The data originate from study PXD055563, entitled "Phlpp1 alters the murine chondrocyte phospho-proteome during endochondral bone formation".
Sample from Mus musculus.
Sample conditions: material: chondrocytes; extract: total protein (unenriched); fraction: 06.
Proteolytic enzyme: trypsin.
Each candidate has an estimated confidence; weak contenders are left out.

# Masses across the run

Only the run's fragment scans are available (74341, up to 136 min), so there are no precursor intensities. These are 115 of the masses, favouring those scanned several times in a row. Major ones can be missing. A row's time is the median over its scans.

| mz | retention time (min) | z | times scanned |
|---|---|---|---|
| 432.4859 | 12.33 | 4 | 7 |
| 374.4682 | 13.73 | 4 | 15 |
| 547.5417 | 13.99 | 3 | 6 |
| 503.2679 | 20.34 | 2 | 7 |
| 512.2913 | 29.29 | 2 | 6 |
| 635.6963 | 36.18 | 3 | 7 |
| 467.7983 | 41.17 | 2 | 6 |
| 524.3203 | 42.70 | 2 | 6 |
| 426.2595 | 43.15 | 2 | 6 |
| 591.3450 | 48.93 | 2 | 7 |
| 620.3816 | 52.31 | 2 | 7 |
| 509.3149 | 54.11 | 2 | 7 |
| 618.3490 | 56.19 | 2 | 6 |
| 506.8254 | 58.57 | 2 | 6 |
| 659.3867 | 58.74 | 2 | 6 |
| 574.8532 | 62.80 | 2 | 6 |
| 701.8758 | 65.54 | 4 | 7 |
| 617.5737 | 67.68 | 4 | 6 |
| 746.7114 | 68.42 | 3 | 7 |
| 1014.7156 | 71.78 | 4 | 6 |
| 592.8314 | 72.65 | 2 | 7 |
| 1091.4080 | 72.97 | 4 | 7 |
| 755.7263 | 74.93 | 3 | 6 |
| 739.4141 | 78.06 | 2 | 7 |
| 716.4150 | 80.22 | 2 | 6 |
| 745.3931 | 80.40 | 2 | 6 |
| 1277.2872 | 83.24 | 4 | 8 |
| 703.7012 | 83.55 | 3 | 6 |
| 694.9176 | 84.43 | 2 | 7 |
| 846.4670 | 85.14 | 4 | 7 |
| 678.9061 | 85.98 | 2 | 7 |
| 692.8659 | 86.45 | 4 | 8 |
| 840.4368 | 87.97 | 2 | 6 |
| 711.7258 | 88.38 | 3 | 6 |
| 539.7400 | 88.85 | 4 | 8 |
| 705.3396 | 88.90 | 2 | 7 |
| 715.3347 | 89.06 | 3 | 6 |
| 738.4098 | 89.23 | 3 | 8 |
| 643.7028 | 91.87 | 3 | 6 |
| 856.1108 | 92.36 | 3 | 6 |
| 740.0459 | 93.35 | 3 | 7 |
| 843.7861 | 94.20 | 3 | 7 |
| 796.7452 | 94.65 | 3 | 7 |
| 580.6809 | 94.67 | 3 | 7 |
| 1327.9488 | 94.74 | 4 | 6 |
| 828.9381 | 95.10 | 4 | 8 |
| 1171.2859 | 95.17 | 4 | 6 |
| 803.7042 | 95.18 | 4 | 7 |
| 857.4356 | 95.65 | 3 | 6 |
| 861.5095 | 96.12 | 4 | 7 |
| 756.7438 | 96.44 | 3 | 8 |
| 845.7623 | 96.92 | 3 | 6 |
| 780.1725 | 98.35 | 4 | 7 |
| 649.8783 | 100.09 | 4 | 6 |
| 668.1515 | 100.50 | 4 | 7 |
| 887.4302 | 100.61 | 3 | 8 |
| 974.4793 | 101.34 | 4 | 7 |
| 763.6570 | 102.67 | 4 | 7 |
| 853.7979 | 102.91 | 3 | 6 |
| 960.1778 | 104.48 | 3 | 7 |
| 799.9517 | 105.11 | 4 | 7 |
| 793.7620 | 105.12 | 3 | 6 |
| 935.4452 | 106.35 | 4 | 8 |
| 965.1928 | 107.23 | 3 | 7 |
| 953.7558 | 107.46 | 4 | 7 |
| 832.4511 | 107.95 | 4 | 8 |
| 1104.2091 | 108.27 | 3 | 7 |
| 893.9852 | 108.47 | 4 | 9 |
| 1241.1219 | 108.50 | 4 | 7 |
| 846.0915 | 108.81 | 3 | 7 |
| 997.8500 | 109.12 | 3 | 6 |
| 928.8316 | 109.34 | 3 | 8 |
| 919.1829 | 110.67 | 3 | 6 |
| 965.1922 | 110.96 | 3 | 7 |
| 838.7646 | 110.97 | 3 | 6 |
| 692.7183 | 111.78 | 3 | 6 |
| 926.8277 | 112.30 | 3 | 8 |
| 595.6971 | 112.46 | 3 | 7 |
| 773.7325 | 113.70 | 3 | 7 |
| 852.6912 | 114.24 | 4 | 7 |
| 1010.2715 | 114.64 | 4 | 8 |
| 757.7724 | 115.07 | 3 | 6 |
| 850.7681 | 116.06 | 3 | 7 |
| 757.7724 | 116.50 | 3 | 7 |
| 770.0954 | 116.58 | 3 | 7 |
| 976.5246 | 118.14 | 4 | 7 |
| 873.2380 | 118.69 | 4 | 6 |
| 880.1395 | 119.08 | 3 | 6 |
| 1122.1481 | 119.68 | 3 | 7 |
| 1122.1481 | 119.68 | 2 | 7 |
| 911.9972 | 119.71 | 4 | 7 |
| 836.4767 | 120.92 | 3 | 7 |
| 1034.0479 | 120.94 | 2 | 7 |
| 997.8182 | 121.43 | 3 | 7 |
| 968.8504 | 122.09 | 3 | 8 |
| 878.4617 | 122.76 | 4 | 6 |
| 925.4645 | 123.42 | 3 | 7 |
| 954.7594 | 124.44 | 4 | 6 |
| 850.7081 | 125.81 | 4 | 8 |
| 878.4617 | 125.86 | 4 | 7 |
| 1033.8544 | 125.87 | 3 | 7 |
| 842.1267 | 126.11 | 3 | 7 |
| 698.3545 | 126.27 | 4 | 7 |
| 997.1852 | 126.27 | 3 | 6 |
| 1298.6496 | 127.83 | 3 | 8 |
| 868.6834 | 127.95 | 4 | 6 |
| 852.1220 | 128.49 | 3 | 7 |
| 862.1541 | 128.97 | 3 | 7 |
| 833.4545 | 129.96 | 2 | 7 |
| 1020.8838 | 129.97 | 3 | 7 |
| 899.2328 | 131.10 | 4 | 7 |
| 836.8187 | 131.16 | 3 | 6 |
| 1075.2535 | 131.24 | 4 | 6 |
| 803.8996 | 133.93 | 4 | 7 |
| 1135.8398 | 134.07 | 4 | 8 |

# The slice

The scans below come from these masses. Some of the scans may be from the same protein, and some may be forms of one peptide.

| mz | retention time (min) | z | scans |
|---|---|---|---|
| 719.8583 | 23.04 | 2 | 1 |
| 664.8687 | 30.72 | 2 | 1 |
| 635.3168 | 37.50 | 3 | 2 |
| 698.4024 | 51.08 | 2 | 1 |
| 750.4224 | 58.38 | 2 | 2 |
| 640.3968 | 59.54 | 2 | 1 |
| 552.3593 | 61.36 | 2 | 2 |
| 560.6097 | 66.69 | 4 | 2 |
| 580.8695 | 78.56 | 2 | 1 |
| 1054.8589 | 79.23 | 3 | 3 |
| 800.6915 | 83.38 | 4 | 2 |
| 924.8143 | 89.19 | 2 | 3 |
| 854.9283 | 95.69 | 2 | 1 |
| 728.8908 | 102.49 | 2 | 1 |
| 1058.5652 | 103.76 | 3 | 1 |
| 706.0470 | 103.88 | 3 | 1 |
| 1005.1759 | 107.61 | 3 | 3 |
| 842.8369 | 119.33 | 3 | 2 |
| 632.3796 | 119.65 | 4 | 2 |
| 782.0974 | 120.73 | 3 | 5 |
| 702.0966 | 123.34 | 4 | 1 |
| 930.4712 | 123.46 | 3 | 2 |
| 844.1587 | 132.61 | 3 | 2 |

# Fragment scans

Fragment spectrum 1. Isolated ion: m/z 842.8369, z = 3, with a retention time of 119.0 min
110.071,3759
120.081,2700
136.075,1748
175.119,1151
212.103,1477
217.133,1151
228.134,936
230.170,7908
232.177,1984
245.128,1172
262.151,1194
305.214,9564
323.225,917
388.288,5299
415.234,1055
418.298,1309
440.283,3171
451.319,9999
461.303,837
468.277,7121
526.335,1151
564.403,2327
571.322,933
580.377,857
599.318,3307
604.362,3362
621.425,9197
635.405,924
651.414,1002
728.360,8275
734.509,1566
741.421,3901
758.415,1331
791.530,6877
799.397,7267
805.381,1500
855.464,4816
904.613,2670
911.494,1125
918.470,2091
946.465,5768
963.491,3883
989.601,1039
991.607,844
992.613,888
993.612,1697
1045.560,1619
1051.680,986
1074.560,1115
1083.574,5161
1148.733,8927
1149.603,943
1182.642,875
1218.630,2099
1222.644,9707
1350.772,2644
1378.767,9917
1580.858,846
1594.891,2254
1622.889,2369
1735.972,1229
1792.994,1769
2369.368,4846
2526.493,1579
Ions assigned: 451.32 y1 | 564.40 y2 | 621.43 y3 | 734.51 y4 | 791.53 y5 | 904.61 y6 | 1051.68 y7 | 1148.73 y8 | 468.28 b1 | 599.32 b2 | 728.36 b3 | 799.40 b4 | 946.47 b5 | 1378.77 b6 | 1622.89 b8 | 1735.97 b9 | 1792.99 b10 | 440.28 a1 | 571.32 a2 | 918.47 a5 | 1350.77 a6 | 1594.89 a8 | 2526.49 prec | 217.13 internal PF-CO | 228.13 internal GIG | 245.13 internal PF | 415.23 internal PFLG | 580.38 internal FK(+304.21) | 651.41 internal AFK(+304.21) | 120.08 immonium F | 136.08 immonium Y | 305.21 tag ion
Possible identities:
  (+304.21)-YMEAFK(+304.21)PFLGIGLK(+304.21) - 99%
Source protein: Importin subunit beta-1 (Kpnb1, P70168)

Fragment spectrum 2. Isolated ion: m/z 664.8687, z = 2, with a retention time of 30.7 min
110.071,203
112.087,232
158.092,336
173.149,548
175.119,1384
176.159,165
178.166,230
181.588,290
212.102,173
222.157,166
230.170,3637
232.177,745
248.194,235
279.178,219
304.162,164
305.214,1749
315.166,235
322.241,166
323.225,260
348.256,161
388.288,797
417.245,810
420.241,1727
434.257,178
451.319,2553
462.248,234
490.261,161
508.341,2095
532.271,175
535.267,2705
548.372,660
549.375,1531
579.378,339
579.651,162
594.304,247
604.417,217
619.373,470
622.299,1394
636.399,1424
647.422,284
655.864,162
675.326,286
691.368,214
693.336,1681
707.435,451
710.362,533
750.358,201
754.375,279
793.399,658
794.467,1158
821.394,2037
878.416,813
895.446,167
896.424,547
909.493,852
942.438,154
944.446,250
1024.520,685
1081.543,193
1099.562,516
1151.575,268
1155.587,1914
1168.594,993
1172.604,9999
Ions assigned: 451.32 y1 | 508.34 y2 | 636.40 y3 | 707.44 y4 | 794.47 y5 | 909.49 y6 | 420.24 b1 | 535.27 b2 | 622.30 b3 | 693.34 b4 | 821.39 b5 | 878.42 b6 | 619.37 y3-NH3 | 675.33 b4-H2O | 594.30 a3 | 793.40 a5 | 655.86 prec-H2O++ | 305.21 tag ion
Possible identities:
  (+304.21)-DDSAQGK(+304.21) - 99%
Source protein: Transcription factor A, mitochondrial (Tfam, P40630)

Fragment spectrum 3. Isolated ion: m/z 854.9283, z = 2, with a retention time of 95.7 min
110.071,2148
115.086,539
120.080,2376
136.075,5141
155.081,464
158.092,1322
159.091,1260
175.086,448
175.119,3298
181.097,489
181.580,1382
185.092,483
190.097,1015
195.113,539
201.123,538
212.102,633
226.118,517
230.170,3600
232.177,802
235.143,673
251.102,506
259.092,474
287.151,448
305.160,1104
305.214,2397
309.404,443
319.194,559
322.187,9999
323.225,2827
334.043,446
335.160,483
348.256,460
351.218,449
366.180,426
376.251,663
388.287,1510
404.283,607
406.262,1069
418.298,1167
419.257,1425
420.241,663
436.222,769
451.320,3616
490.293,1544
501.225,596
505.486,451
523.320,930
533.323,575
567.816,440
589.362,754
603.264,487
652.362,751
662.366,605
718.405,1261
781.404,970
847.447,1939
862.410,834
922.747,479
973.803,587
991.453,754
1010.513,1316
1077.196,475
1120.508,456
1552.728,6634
Ions assigned: 175.12 y1 | 322.19 y2 | 862.41 y6 | 991.45 y7 | 419.26 b1 | 490.29 b2 | 589.36 b3 | 718.41 b4 | 847.45 b5 | 1010.51 b6 | 158.09 y1-NH3 | 305.16 y2-NH3 | 259.09 internal EE | 120.08 immonium F | 136.08 immonium Y | 305.21 tag ion
Possible identities:
  (+304.21)-NAVEEYVYDFR - 99%
Source protein: Heat shock 70 kDa protein 4L (Hspa4l, P48722)

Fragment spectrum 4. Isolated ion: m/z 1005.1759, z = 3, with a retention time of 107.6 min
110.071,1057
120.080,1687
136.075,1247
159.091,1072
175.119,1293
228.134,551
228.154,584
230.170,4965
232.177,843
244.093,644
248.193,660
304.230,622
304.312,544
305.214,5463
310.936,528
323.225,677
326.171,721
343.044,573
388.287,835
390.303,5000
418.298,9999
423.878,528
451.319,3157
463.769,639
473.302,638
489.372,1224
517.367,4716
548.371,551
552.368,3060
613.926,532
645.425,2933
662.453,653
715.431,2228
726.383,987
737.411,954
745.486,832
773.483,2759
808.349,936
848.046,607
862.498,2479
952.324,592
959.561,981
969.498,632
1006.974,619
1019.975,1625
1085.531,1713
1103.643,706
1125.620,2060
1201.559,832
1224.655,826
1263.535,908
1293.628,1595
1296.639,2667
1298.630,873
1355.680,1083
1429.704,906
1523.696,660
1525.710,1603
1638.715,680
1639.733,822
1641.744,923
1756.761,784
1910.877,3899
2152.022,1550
Ions assigned: nothing assigned
Possible identities: not identified

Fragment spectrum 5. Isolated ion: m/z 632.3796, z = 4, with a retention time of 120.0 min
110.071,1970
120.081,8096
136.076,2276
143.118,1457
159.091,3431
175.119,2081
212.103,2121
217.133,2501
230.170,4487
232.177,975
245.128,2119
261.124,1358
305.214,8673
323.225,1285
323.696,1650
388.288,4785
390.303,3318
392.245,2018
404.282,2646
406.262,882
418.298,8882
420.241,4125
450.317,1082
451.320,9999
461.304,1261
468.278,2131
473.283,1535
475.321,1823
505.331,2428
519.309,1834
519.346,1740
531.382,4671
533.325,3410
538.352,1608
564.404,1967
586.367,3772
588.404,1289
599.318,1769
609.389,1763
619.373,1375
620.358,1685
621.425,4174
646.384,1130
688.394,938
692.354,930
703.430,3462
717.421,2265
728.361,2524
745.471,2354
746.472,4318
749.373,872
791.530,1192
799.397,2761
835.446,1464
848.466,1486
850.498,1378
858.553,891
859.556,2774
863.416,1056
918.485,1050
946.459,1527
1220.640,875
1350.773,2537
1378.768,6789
The same neutral mass as scan 1, at another charge. Shared peaks include scan 1's b3, b4, b5, b6, y1, y2, y3 and y5.
Ions assigned: 451.32 y1 | 564.40 y2 | 621.43 y3 | 791.53 y5 | 468.28 b1 | 599.32 b2 | 728.36 b3 | 799.40 b4 | 946.46 b5 | 1378.77 b6 | 1350.77 a6 | 120.08 immonium F | 136.08 immonium Y | 305.21 tag ion
Possible identities:
  (+304.21)-YMEAFK(+304.21)PFLGIGLK(+304.21) - 99%
Source protein: Importin subunit beta-1 (Kpnb1, P70168)

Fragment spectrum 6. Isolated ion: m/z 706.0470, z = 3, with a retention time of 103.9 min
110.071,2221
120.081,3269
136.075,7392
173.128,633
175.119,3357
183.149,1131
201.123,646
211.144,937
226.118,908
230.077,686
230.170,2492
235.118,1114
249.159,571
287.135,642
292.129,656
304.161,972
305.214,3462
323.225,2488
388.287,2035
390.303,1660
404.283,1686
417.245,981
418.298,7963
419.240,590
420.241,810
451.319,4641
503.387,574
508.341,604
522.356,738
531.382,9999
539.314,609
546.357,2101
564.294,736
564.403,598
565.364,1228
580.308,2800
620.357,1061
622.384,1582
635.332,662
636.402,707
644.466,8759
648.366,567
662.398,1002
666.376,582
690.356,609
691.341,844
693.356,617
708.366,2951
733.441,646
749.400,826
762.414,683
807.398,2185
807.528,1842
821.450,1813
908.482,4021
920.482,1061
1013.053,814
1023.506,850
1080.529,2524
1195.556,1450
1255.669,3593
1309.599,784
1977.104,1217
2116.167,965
Ions assigned: 175.12 y1 | 304.16 y2 | 417.25 y3 | 580.31 y4 | 708.37 y5 | 821.45 y6 | 908.48 y7 | 1023.51 y8 | 1080.53 y9 | 1195.56 y10 | 1309.60 y11 | 418.30 b1 | 531.38 b2 | 644.47 b3 | 807.53 b4 | 287.14 y2-NH3 | 690.36 y5-H2O | 691.34 y5-NH3 | 390.30 a1 | 503.39 a2 | 173.13 internal SL-CO | 201.12 internal SL | 230.08 internal ND | 292.13 internal QY | 136.08 immonium Y | 305.21 tag ion
Possible identities:
  (+304.21)-LILYNDGDSLQYIER - 99%
Source protein: Serine/threonine-protein kinase PLK1 (Plk1, Q07832)

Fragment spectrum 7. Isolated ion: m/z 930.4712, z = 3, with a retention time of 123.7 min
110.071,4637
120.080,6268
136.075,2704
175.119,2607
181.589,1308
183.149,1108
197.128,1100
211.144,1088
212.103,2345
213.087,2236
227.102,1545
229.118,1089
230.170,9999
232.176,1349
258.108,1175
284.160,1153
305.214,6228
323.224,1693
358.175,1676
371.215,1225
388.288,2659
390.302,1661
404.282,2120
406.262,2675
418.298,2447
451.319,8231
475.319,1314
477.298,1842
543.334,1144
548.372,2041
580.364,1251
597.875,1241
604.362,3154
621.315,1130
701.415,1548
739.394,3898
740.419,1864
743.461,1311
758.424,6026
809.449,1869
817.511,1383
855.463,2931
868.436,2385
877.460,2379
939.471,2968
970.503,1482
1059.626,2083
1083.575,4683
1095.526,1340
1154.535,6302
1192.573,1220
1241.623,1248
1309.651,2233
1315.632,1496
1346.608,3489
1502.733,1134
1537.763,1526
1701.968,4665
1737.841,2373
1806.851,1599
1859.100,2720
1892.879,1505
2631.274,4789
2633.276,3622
Ions assigned: 451.32 y1 | 701.42 y3 | 1095.53 y6 | 1309.65 y8 | 1537.76 y10 | 1737.84 y12 | 1192.57 y18++ | 406.26 b1 | 477.30 b2 | 739.39 b4 | 868.44 b5 | 939.47 b6 | 120.08 immonium F | 136.08 immonium Y | 305.21 tag ion
Possible identities:
  (+304.21)-TAFDEAIAELDTLNEESYK(+304.21), carrying a sodium ion in place of a proton (+21.982 Da) at an undetermined site - 90%
Source protein: 14-3-3 protein beta/alpha (Ywhab, Q9CQV8)

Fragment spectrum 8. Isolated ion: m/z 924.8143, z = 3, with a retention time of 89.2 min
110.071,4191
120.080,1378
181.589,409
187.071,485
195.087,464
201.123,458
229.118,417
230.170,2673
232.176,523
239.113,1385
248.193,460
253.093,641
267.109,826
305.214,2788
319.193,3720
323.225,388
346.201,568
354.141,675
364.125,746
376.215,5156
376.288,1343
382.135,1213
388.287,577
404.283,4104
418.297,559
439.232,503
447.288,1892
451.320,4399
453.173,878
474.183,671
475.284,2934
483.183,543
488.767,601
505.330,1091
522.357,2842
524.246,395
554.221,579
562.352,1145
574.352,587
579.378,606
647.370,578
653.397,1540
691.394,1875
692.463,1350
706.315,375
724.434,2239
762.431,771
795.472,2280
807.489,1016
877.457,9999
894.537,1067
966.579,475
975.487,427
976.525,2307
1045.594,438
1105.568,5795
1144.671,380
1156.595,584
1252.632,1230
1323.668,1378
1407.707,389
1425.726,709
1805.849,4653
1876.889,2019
Ions assigned: nothing assigned
Possible identities: unknown

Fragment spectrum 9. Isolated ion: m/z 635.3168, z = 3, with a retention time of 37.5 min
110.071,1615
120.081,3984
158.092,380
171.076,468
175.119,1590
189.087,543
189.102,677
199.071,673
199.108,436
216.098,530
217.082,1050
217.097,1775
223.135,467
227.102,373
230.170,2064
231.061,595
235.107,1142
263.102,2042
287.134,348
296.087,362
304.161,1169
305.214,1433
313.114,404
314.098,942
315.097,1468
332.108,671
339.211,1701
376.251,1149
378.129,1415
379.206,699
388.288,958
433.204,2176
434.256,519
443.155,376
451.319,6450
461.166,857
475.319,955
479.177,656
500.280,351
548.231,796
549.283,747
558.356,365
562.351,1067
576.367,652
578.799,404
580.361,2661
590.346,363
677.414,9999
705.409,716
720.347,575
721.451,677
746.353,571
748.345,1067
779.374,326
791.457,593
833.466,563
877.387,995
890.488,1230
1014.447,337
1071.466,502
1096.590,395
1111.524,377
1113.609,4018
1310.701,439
Ions assigned: 175.12 y1 | 304.16 y2 | 433.20 y3 | 548.23 y4 | 748.35 y6 | 877.39 y7 | 1014.45 y8 | 1071.47 y9 | 376.25 b1 | 475.32 b2 | 576.37 b3 | 705.41 b4 | 833.47 b5 | 890.49 b6 | 578.80 b8++ | 158.09 y1-NH3 | 287.13 y2-NH3 | 558.36 b3-H2O | 677.41 a4 | 314.10 internal SN(+0.98)E-H2O | 332.11 internal SN(+0.98)E | 110.07 immonium H | 305.21 tag ion
Possible identities:
  (+304.21)-AVTEQGHELSN(+0.98)EER - 99%
Source protein: 14-3-3 protein beta/alpha (Ywhab, Q9CQV8)

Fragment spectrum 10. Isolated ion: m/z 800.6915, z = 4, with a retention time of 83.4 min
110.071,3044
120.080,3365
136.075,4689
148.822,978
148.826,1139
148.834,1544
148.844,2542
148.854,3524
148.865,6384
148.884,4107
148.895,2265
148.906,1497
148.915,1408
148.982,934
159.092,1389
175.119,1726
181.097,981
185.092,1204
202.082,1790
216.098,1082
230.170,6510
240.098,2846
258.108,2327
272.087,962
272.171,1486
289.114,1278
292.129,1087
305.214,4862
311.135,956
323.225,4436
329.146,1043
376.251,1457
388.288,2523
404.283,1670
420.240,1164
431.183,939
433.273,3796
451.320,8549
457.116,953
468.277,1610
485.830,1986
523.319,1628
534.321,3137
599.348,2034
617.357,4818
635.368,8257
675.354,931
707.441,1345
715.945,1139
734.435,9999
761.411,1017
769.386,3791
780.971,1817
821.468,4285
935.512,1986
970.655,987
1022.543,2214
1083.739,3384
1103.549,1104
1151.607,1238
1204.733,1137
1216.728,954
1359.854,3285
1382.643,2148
Ions assigned: 451.32 y1 | 970.66 y3 | 485.83 y3++ | 1083.74 y4 | 1359.85 y6 | 715.95 y7++ | 433.27 b1 | 534.32 b2 | 635.37 b3 | 734.44 b4 | 821.47 b5 | 935.51 b6 | 1022.54 b7 | 617.36 b3-H2O | 202.08 internal SN | 216.10 internal SQ | 240.10 internal QE-H2O | 258.11 internal QE | 289.11 internal SNS | 292.13 internal YQ | 311.14 internal QEA-H2O | 329.15 internal QEA | 120.08 immonium F | 136.08 immonium Y | 305.21 tag ion
Possible identities:
  (+304.21)-QTTVSNSQQAYQEAFEISK(+304.21)K(+304.21) - 99%
Source protein: 14-3-3 protein beta/alpha (Ywhab, Q9CQV8)

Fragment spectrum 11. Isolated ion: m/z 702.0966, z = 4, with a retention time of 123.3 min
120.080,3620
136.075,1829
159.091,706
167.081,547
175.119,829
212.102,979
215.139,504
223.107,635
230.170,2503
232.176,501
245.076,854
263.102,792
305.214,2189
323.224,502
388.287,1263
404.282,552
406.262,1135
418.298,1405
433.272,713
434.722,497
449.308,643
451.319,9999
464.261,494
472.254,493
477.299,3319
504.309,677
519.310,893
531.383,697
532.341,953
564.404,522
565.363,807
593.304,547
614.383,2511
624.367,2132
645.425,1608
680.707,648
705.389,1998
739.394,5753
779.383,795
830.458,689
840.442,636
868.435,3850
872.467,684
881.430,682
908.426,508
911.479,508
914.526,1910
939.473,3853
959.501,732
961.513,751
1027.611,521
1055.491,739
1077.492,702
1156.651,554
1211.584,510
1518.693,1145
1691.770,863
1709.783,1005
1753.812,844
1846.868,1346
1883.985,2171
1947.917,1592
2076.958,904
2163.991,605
Against scan 7, this peptide measures about 15.97 Da heavier. The peaks in common include that scan's b1, b2, b4, b5, b6 and y1. Moved by the same mass: scan 7's y12 to 1753.81.
Ions assigned: 451.32 y1 | 614.38 y2 | 830.46 y4 | 959.50 y5 | 1753.81 y12 | 406.26 b1 | 477.30 b2 | 624.37 b3 | 739.39 b4 | 868.44 b5 | 939.47 b6 | 1518.69 b11 | 1846.87 b14 | 2163.99 y16-H2O | 449.31 a2 | 840.44 a5 | 911.48 a6 | 215.14 internal TL | 245.08 internal DE | 263.10 internal FD | 120.08 immonium F | 136.08 immonium Y | 305.21 tag ion
Possible identities:
  (+304.21)-TAFDEAIAELDTLNEESYK(+304.21) and a calcium ion in place of two protons (+37.947 Da), position not fixed by the fragments - 90%
Source protein: 14-3-3 protein beta/alpha (Ywhab, Q9CQV8)

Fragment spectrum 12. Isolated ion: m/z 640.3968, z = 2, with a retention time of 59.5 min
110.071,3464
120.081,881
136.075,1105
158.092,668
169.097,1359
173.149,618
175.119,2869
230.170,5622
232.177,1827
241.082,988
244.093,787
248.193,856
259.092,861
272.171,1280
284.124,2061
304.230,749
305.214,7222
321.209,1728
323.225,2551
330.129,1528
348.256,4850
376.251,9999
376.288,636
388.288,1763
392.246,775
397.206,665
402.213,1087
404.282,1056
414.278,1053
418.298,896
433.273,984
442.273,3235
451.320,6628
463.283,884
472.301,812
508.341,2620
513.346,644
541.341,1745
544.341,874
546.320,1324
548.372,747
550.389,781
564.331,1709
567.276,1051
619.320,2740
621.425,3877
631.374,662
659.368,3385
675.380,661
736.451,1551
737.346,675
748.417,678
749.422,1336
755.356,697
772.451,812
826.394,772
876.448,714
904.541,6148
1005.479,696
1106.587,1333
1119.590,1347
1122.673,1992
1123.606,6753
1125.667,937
Ions assigned: 451.32 y1 | 508.34 y2 | 621.43 y3 | 736.45 y4 | 904.54 y6 | 376.25 b1 | 544.34 b3 | 659.37 b4 | 772.45 b5 | 348.26 a1 | 631.37 a4 | 284.12 internal PAD | 397.21 internal PADL | 305.21 tag ion
Possible identities:
  (+304.21)-APADLGK(+304.21) - 99%
Source protein: Serine/threonine-protein kinase PLK1 (Plk1, Q07832)

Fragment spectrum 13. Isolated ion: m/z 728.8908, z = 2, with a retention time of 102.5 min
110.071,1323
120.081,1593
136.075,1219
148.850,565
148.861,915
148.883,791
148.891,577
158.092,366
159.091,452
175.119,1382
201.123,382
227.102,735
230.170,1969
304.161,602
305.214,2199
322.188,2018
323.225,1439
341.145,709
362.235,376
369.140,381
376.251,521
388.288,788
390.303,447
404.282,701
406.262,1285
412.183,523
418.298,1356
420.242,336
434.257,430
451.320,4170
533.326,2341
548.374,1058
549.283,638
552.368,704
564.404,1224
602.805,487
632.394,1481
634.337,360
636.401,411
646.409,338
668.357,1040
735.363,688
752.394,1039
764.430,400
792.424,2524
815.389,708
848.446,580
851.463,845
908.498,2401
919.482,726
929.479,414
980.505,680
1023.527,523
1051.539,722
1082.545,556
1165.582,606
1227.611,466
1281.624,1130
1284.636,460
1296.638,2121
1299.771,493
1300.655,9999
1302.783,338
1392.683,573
Ions assigned: 175.12 y1 | 908.50 y7 | 1023.53 y8 | 434.26 b1 | 549.28 b2 | 735.36 b3 | 848.45 b4 | 919.48 b5 | 1082.55 b6 | 158.09 y1-NH3 | 406.26 a1 | 136.08 immonium Y | 159.09 immonium W | 305.21 tag ion
Possible identities:
  (+304.21)-EDWIAYISR - 99%
Source protein: Mitogen-activated protein kinase kinase kinase kinase 4 (Map4k4, P97820)
Further peaks fit a co-eluting peptide: (+304.21)-IDVC(+57.02)PENAEVTLTDFR, charge 3, m/z 728.37; its peaks: 322.19 y2 | 533.33 b2 | 632.39 b3 | 752.39 y6 | 792.42 b4 | 851.46 y7 | 980.51 y8 | 1051.54 y9 | 1165.58 y10

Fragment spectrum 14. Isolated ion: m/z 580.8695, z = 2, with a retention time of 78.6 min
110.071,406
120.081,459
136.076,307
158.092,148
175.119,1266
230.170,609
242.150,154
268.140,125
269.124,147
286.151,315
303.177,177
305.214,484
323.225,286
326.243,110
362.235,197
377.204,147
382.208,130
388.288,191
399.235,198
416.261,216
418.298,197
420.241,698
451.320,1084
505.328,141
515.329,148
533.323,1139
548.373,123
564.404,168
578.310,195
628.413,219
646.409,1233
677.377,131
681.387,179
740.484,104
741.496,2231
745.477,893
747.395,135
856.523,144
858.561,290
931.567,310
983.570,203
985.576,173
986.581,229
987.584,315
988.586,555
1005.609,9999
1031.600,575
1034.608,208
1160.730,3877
Ions assigned: 175.12 y1 | 303.18 y2 | 416.26 y3 | 515.33 y4 | 628.41 y5 | 741.50 y6 | 420.24 b1 | 533.32 b2 | 646.41 b3 | 745.48 b4 | 858.56 b5 | 158.09 y1-NH3 | 286.15 y2-NH3 | 399.24 y3-NH3 | 505.33 a2 | 1160.73 prec | 326.24 internal IIV | 305.21 tag ion
Possible identities:
  (+304.21)-DIIVLQR - 99%
Source protein: Nitric oxide synthase-interacting protein (Nosip, Q9D6T0)

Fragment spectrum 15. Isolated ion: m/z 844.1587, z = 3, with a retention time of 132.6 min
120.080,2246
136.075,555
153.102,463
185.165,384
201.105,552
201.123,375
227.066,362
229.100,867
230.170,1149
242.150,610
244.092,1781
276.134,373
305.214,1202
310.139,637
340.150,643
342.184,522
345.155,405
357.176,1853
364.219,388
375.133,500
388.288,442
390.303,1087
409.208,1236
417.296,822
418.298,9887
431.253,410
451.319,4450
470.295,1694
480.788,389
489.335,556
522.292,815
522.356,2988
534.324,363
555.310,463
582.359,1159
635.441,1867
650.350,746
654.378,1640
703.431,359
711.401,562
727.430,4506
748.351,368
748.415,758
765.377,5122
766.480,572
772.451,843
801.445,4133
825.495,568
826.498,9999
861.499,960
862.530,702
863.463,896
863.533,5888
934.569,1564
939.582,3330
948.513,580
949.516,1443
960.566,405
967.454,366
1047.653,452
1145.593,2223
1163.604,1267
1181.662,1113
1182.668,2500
Ions assigned: 451.32 y1 | 522.36 y2 | 635.44 y3 | 766.48 y4 | 863.53 y5 | 934.57 y6 | 1047.65 y7 | 418.30 b1 | 727.43 b4 | 826.50 b5 | 939.58 b6 | 1182.67 b8 | 390.30 a1 | 201.11 internal PM-CO | 229.10 internal PM | 242.15 internal LQ | 244.09 internal QD | 310.14 internal PPD | 342.18 internal PML | 357.18 internal LQD | 375.13 internal QDM | 409.21 internal PPDV | 522.29 internal PPDVL | 650.35 internal PPDVLQ | 305.21 tag ion
Possible identities:
  (+304.21)-IPPDVLQDMAVIAPMLAK(+304.21) - 99%
Source protein: Protein-tyrosine sulfotransferase 1 (Tpst1, O70281)
Further peaks fit a co-eluting peptide: (+304.21)-YSVFFQSLAIVEQEMK(+304.21), charge 3, m/z 843.13; its peaks: 555.31 b2 | 582.36 y2 | 654.38 b3 | 711.40 y3 | 801.45 b4 | 948.51 b5 | 1163.60 b7

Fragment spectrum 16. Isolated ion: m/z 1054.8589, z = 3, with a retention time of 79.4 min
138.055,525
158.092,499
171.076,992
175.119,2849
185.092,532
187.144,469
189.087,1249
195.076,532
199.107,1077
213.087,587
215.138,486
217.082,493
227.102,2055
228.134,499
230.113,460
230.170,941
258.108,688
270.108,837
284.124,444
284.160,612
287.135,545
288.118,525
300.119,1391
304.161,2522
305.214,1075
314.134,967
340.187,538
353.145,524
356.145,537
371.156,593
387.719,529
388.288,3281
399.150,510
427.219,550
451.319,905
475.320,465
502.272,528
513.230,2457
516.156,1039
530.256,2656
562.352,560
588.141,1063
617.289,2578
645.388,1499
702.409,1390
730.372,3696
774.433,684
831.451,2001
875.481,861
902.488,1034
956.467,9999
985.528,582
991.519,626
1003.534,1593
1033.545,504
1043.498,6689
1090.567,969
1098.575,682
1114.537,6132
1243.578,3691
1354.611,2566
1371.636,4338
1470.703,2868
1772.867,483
Ions assigned: 175.12 y1 | 304.16 y2 | 530.26 y4 | 617.29 y5 | 730.37 y6 | 956.47 y8 | 1043.50 y9 | 1114.54 y10 | 1243.58 y11 | 1371.64 y12 | 1470.70 y13 | 189.09 b2 | 1090.57 b8 | 158.09 y1-NH3 | 287.14 y2-NH3 | 513.23 y4-NH3 | 1354.61 y12-NH3 | 171.08 b2-H2O | 300.12 b3-H2O | 371.16 b4-H2O | 185.09 internal SP | 187.14 internal TL-CO | 199.11 internal PE-CO | 213.09 internal PD | 215.14 internal TL | 217.08 internal SE | 227.10 internal PE | 228.13 internal VQ | 230.11 internal QE-CO | 258.11 internal QE | 270.11 internal GPD | 288.12 internal SEA | 314.13 internal SPE | 340.19 internal PEL | 356.15 internal PEE | 427.22 internal SPEL | 562.35 internal K(+304.21)E | 645.39 internal PDK(+304.21) | 702.41 internal GPDK(+304.21) | 774.43 internal PDK(+304.21)E | 875.48 internal PDK(+304.21)ET | 305.21 tag ion
Possible identities:
  TSEAGPDK(+304.21)ETASTLVQEASPELSPEER - 99%
Source protein: Cholesin (Chlsn, Q9CXL3)

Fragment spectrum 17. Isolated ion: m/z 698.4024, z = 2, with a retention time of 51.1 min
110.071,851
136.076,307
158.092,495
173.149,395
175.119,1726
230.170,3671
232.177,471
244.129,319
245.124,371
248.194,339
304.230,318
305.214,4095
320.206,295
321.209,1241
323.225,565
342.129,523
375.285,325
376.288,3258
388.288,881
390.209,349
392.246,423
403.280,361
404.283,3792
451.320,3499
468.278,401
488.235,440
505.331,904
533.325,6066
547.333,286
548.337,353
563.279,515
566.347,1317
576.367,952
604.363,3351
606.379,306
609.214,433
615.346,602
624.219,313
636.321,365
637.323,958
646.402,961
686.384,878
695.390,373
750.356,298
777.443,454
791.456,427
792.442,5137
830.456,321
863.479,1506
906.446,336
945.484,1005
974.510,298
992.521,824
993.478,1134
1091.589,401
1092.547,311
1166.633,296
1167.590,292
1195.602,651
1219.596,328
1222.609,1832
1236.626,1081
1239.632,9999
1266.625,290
Ions assigned: 451.32 y1 | 566.35 y2 | 695.39 y3 | 792.44 y4 | 863.48 y5 | 992.52 y6 | 404.28 b1 | 533.33 b2 | 604.36 b3 | 830.46 b5 | 945.48 b6 | 548.34 y2-H2O | 974.51 y6-H2O | 376.29 a1 | 505.33 a2 | 576.37 a3 | 342.13 internal PED | 305.21 tag ion
Possible identities:
  (+304.21)-VEAPEDK(+304.21) - 99%
Source protein: Heat shock 70 kDa protein 4L (Hspa4l, P48722)
Further peaks fit a co-eluting peptide: (+304.21)-VSGVMTQGASR, charge 2, m/z 698.88; its peaks: 175.12 y1 | 390.21 y4 | 750.36 y7 | 906.45 y9 | 993.48 y10

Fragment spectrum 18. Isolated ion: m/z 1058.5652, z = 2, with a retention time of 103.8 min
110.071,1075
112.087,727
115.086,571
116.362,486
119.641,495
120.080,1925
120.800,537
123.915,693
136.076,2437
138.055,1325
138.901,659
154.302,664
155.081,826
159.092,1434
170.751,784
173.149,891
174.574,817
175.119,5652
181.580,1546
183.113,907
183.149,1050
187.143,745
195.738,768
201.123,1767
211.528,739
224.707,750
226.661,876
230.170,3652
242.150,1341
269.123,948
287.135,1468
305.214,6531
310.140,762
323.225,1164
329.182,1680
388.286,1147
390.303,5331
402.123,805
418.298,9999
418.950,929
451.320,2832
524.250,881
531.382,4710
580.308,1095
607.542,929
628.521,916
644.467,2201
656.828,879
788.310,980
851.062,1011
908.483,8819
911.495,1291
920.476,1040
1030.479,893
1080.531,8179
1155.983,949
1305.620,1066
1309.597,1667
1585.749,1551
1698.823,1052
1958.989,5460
Same neutral mass as scan 6, at another charge and at about the same time. The peaks in common include scan 6's b1, b2, b3, y1, y4, y7, y9 and y11.
Ions assigned: 175.12 y1 | 580.31 y4 | 908.48 y7 | 1080.53 y9 | 1309.60 y11 | 1585.75 y13 | 1698.82 y14 | 418.30 b1 | 531.38 b2 | 644.47 b3 | 287.14 y2-NH3 | 390.30 a1 | 183.11 internal SL-H2O | 201.12 internal SL | 242.15 internal LQ | 329.18 internal SLQ | 402.12 internal NDGD | 112.09 immonium R-NH3 | 136.08 immonium Y | 305.21 tag ion
Possible identities:
  (+304.21)-LILYNDGDSLQYIER - 99%
Source protein: Serine/threonine-protein kinase PLK1 (Plk1, Q07832)

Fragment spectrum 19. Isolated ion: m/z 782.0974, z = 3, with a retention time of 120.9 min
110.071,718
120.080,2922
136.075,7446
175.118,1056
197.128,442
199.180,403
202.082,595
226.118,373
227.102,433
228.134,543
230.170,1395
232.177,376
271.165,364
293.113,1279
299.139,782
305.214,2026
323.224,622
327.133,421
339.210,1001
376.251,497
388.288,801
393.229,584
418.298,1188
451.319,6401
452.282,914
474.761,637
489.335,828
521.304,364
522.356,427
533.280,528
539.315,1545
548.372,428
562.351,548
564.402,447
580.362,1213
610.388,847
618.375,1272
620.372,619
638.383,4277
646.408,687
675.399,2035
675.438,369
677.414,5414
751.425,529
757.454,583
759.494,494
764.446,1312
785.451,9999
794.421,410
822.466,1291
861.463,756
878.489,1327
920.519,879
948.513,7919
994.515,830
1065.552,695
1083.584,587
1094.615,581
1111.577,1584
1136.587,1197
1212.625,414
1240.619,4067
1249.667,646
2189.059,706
Ions assigned: 451.32 y1 | 580.36 y2 | 677.41 y3 | 339.21 y3++ | 764.45 y4 | 878.49 y5 | 452.28 b1 | 539.32 b2 | 638.38 b3 | 785.45 b4 | 948.51 b5 | 1111.58 b6 | 1240.62 b7 | 562.35 y2-H2O | 861.46 y5-NH3 | 521.30 b2-H2O | 620.37 b3-H2O | 610.39 a3 | 757.45 a4 | 920.52 a5 | 1083.58 a6 | 1212.63 a7 | 202.08 internal NS | 227.10 internal PE | 228.13 internal LN | 293.11 internal YE | 299.14 internal YY-CO | 327.13 internal YY | 120.08 immonium F | 136.08 immonium Y | 305.21 tag ion
Possible identities:
  (+304.21)-FSVFYYEILNSPEK(+304.21) - 99%
Source protein: 14-3-3 protein beta/alpha (Ywhab, Q9CQV8) (or a close relative)

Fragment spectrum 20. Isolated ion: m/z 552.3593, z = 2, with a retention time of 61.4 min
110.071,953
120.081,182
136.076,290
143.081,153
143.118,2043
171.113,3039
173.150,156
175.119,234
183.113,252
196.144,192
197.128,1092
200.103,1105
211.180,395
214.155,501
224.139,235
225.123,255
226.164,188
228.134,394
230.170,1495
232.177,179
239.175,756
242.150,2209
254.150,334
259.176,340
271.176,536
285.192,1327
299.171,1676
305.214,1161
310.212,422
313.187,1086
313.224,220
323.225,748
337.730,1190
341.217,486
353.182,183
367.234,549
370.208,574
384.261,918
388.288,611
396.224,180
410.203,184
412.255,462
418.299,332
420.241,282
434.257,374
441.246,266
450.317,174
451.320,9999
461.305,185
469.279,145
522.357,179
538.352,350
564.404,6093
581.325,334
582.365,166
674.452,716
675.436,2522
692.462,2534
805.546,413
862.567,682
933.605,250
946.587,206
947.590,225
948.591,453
Ions assigned: 451.32 y1 | 564.40 y2 | 692.46 y3 | 805.55 y4 | 862.57 y5 | 933.61 y6 | 171.11 b2 | 242.15 b3 | 299.17 b4 | 412.26 b5 | 674.45 y3-H2O | 675.44 y3-NH3 | 224.14 b3-H2O | 143.12 a2 | 214.16 a3 | 271.18 a4 | 384.26 a5 | 143.08 internal AA | 200.10 internal AAG | 313.19 internal AAGL | 370.21 internal AGLQ | 305.21 tag ion
Possible identities:
  VAAGLQIK(+304.21) - 99%
Source protein: Importin subunit beta-1 (Kpnb1, P70168)

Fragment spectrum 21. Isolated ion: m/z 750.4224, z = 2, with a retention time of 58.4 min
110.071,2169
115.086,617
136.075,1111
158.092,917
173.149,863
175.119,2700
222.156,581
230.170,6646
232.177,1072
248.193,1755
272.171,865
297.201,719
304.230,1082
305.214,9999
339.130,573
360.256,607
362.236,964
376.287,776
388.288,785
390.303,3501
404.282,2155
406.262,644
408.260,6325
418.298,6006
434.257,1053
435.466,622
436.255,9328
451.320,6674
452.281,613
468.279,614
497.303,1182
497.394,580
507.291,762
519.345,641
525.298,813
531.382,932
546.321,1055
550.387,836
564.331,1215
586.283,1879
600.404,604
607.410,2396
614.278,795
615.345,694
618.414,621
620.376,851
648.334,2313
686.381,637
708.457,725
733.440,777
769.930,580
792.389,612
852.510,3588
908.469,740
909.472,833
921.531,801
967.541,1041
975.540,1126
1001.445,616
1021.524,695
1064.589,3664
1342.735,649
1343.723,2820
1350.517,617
Ions assigned: 451.32 y1 | 550.39 y2 | 607.41 y3 | 708.46 y4 | 852.51 y6 | 967.54 y7 | 1064.59 y8 | 436.26 b1 | 648.33 b3 | 792.39 b5 | 408.26 a1 | 305.21 tag ion
Possible identities:
  (+304.21)-MPN(+0.98)GSTGVK(+304.21) - 99%
Source protein: Heat shock 70 kDa protein 4L (Hspa4l, P48722)

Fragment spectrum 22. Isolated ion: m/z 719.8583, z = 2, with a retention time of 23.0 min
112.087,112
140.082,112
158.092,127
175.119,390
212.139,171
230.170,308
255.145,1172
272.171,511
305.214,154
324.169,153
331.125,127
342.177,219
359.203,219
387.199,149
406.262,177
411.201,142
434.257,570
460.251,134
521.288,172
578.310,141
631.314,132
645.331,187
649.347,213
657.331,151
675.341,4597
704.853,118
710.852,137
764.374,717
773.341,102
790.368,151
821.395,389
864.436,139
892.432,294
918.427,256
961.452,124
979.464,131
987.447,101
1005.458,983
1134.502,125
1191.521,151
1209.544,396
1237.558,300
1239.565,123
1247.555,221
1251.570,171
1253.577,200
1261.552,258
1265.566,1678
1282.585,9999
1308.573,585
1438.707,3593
Ions assigned: 175.12 y1 | 272.17 y2 | 359.20 y3 | 460.25 y4 | 675.34 y7 | 790.37 y8 | 918.43 y10 | 1005.46 y11 | 434.26 b1 | 521.29 b2 | 578.31 b3 | 649.35 b4 | 764.37 b5 | 821.40 b6 | 892.43 b7 | 979.46 b8 | 158.09 y1-NH3 | 255.15 y2-NH3 | 342.18 y3-NH3 | 657.33 y7-H2O | 773.34 y8-NH3 | 987.45 y11-H2O | 961.45 b8-H2O | 406.26 a1 | 864.44 a7 | 710.85 prec-H2O++ | 1438.71 prec | 331.13 internal SGAD | 112.09 immonium R-NH3 | 305.21 tag ion
Possible identities:
  (+304.21)-ESGADGASTSPR - 99%
Source protein: Transcriptional adapter 3 (Tada3, Q8R0L9)

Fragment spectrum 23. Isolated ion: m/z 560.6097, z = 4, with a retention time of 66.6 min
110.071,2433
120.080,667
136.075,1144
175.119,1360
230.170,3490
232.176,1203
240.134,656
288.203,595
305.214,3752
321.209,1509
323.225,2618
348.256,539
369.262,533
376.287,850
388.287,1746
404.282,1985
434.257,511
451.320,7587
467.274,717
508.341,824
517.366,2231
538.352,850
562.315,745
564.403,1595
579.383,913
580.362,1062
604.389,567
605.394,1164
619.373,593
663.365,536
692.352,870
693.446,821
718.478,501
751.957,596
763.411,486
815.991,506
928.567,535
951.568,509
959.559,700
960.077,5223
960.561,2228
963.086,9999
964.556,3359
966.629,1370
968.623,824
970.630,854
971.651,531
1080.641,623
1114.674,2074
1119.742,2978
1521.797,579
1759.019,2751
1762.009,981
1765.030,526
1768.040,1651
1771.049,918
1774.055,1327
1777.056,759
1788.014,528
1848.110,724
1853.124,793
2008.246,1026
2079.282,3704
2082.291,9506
Ions assigned: 451.32 y1 | 580.36 y2 | 693.45 y3 | 751.96 y7++ | 369.26 b1++ | 1114.67 b4 | 971.65 a3 | 136.08 immonium Y | 305.21 tag ion
Possible identities:
  (+304.21)-K(+304.21)YVDK(+304.21)LEK(+304.21) - 90%
Source protein: Ubiquitin carboxyl-terminal hydrolase 5 (Usp5, P56399)

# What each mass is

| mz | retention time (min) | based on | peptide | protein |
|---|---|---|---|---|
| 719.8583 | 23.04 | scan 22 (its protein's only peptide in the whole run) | (+304.21)-ESGADGASTSPR | Tada3 (rests on one peptide) |
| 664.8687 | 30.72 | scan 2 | (+304.21)-DDSAQGK(+304.21) | Tfam |
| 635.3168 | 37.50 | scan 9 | (+304.21)-AVTEQGHELSN(+0.98)EER | Ywhab |
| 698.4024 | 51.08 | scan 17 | (+304.21)-VEAPEDK(+304.21) | Hspa4l |
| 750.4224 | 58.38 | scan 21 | (+304.21)-MPN(+0.98)GSTGVK(+304.21) | Hspa4l |
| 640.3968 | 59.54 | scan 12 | (+304.21)-APADLGK(+304.21) | Plk1 |
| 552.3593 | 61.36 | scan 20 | VAAGLQIK(+304.21) | Kpnb1 |
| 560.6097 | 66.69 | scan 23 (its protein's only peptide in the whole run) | (+304.21)-K(+304.21)YVDK(+304.21)LEK(+304.21) | Usp5 (rests on one peptide) |
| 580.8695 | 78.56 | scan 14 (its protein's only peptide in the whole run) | (+304.21)-DIIVLQR | Nosip (rests on one peptide) |
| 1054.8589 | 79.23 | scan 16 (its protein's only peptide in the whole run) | TSEAGPDK(+304.21)ETASTLVQEASPELSPEER | Chlsn (rests on one peptide) |
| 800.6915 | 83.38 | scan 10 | (+304.21)-QTTVSNSQQAYQEAFEISK(+304.21)K(+304.21) | Ywhab |
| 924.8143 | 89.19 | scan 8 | no label | - |
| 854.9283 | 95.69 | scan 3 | (+304.21)-NAVEEYVYDFR | Hspa4l |
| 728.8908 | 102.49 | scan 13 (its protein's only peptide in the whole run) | (+304.21)-EDWIAYISR | Map4k4 (rests on one peptide) |
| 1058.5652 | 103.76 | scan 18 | (+304.21)-LILYNDGDSLQYIER | Plk1 |
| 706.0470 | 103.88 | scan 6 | (+304.21)-LILYNDGDSLQYIER | Plk1 |
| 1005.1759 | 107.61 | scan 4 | no label | - |
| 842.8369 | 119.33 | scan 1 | (+304.21)-YMEAFK(+304.21)PFLGIGLK(+304.21) | Kpnb1 |
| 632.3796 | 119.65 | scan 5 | (+304.21)-YMEAFK(+304.21)PFLGIGLK(+304.21) | Kpnb1 |
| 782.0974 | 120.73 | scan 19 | (+304.21)-FSVFYYEILNSPEK(+304.21) | Ywhab (or a close relative) |
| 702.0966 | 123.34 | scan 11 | (+304.21)-TAFDEAIAELDTLNEESYK(+304.21) and a calcium ion in place of two protons (+37.947 Da), position not fixed by the fragments | Ywhab |
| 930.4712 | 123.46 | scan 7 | (+304.21)-TAFDEAIAELDTLNEESYK(+304.21) with a sodium ion in place of a proton (+21.982 Da); the site is not settled | Ywhab |
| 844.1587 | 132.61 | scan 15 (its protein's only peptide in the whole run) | (+304.21)-IPPDVLQDMAVIAPMLAK(+304.21) | Tpst1 (rests on one peptide) |

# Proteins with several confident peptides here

- Scans 1, 5 and 20: 2 peptides of Importin subunit beta-1 (Kpnb1, P70168). These scans cover residues 55-62 and 646-659 of its 876 residues.
- Scans 3, 17 and 21: 3 peptides of Heat shock 70 kDa protein 4L (Hspa4l, P48722). These scans cover residues 94-102, 622-632 and 793-799 of its 838 residues.
- Scans 6, 12 and 18: 2 peptides of Serine/threonine-protein kinase PLK1 (Plk1, Q07832). These scans cover residues 13-19 and 442-456 of its 603 residues.
- Scans 7, 9, 10, 11 and 19: 4 peptides of 14-3-3 protein beta/alpha (Ywhab, Q9CQV8). These scans cover residues 30-43, 141-160, 176-189 and 196-214 of its 246 residues. 1 of the peptides could also come from a close relative.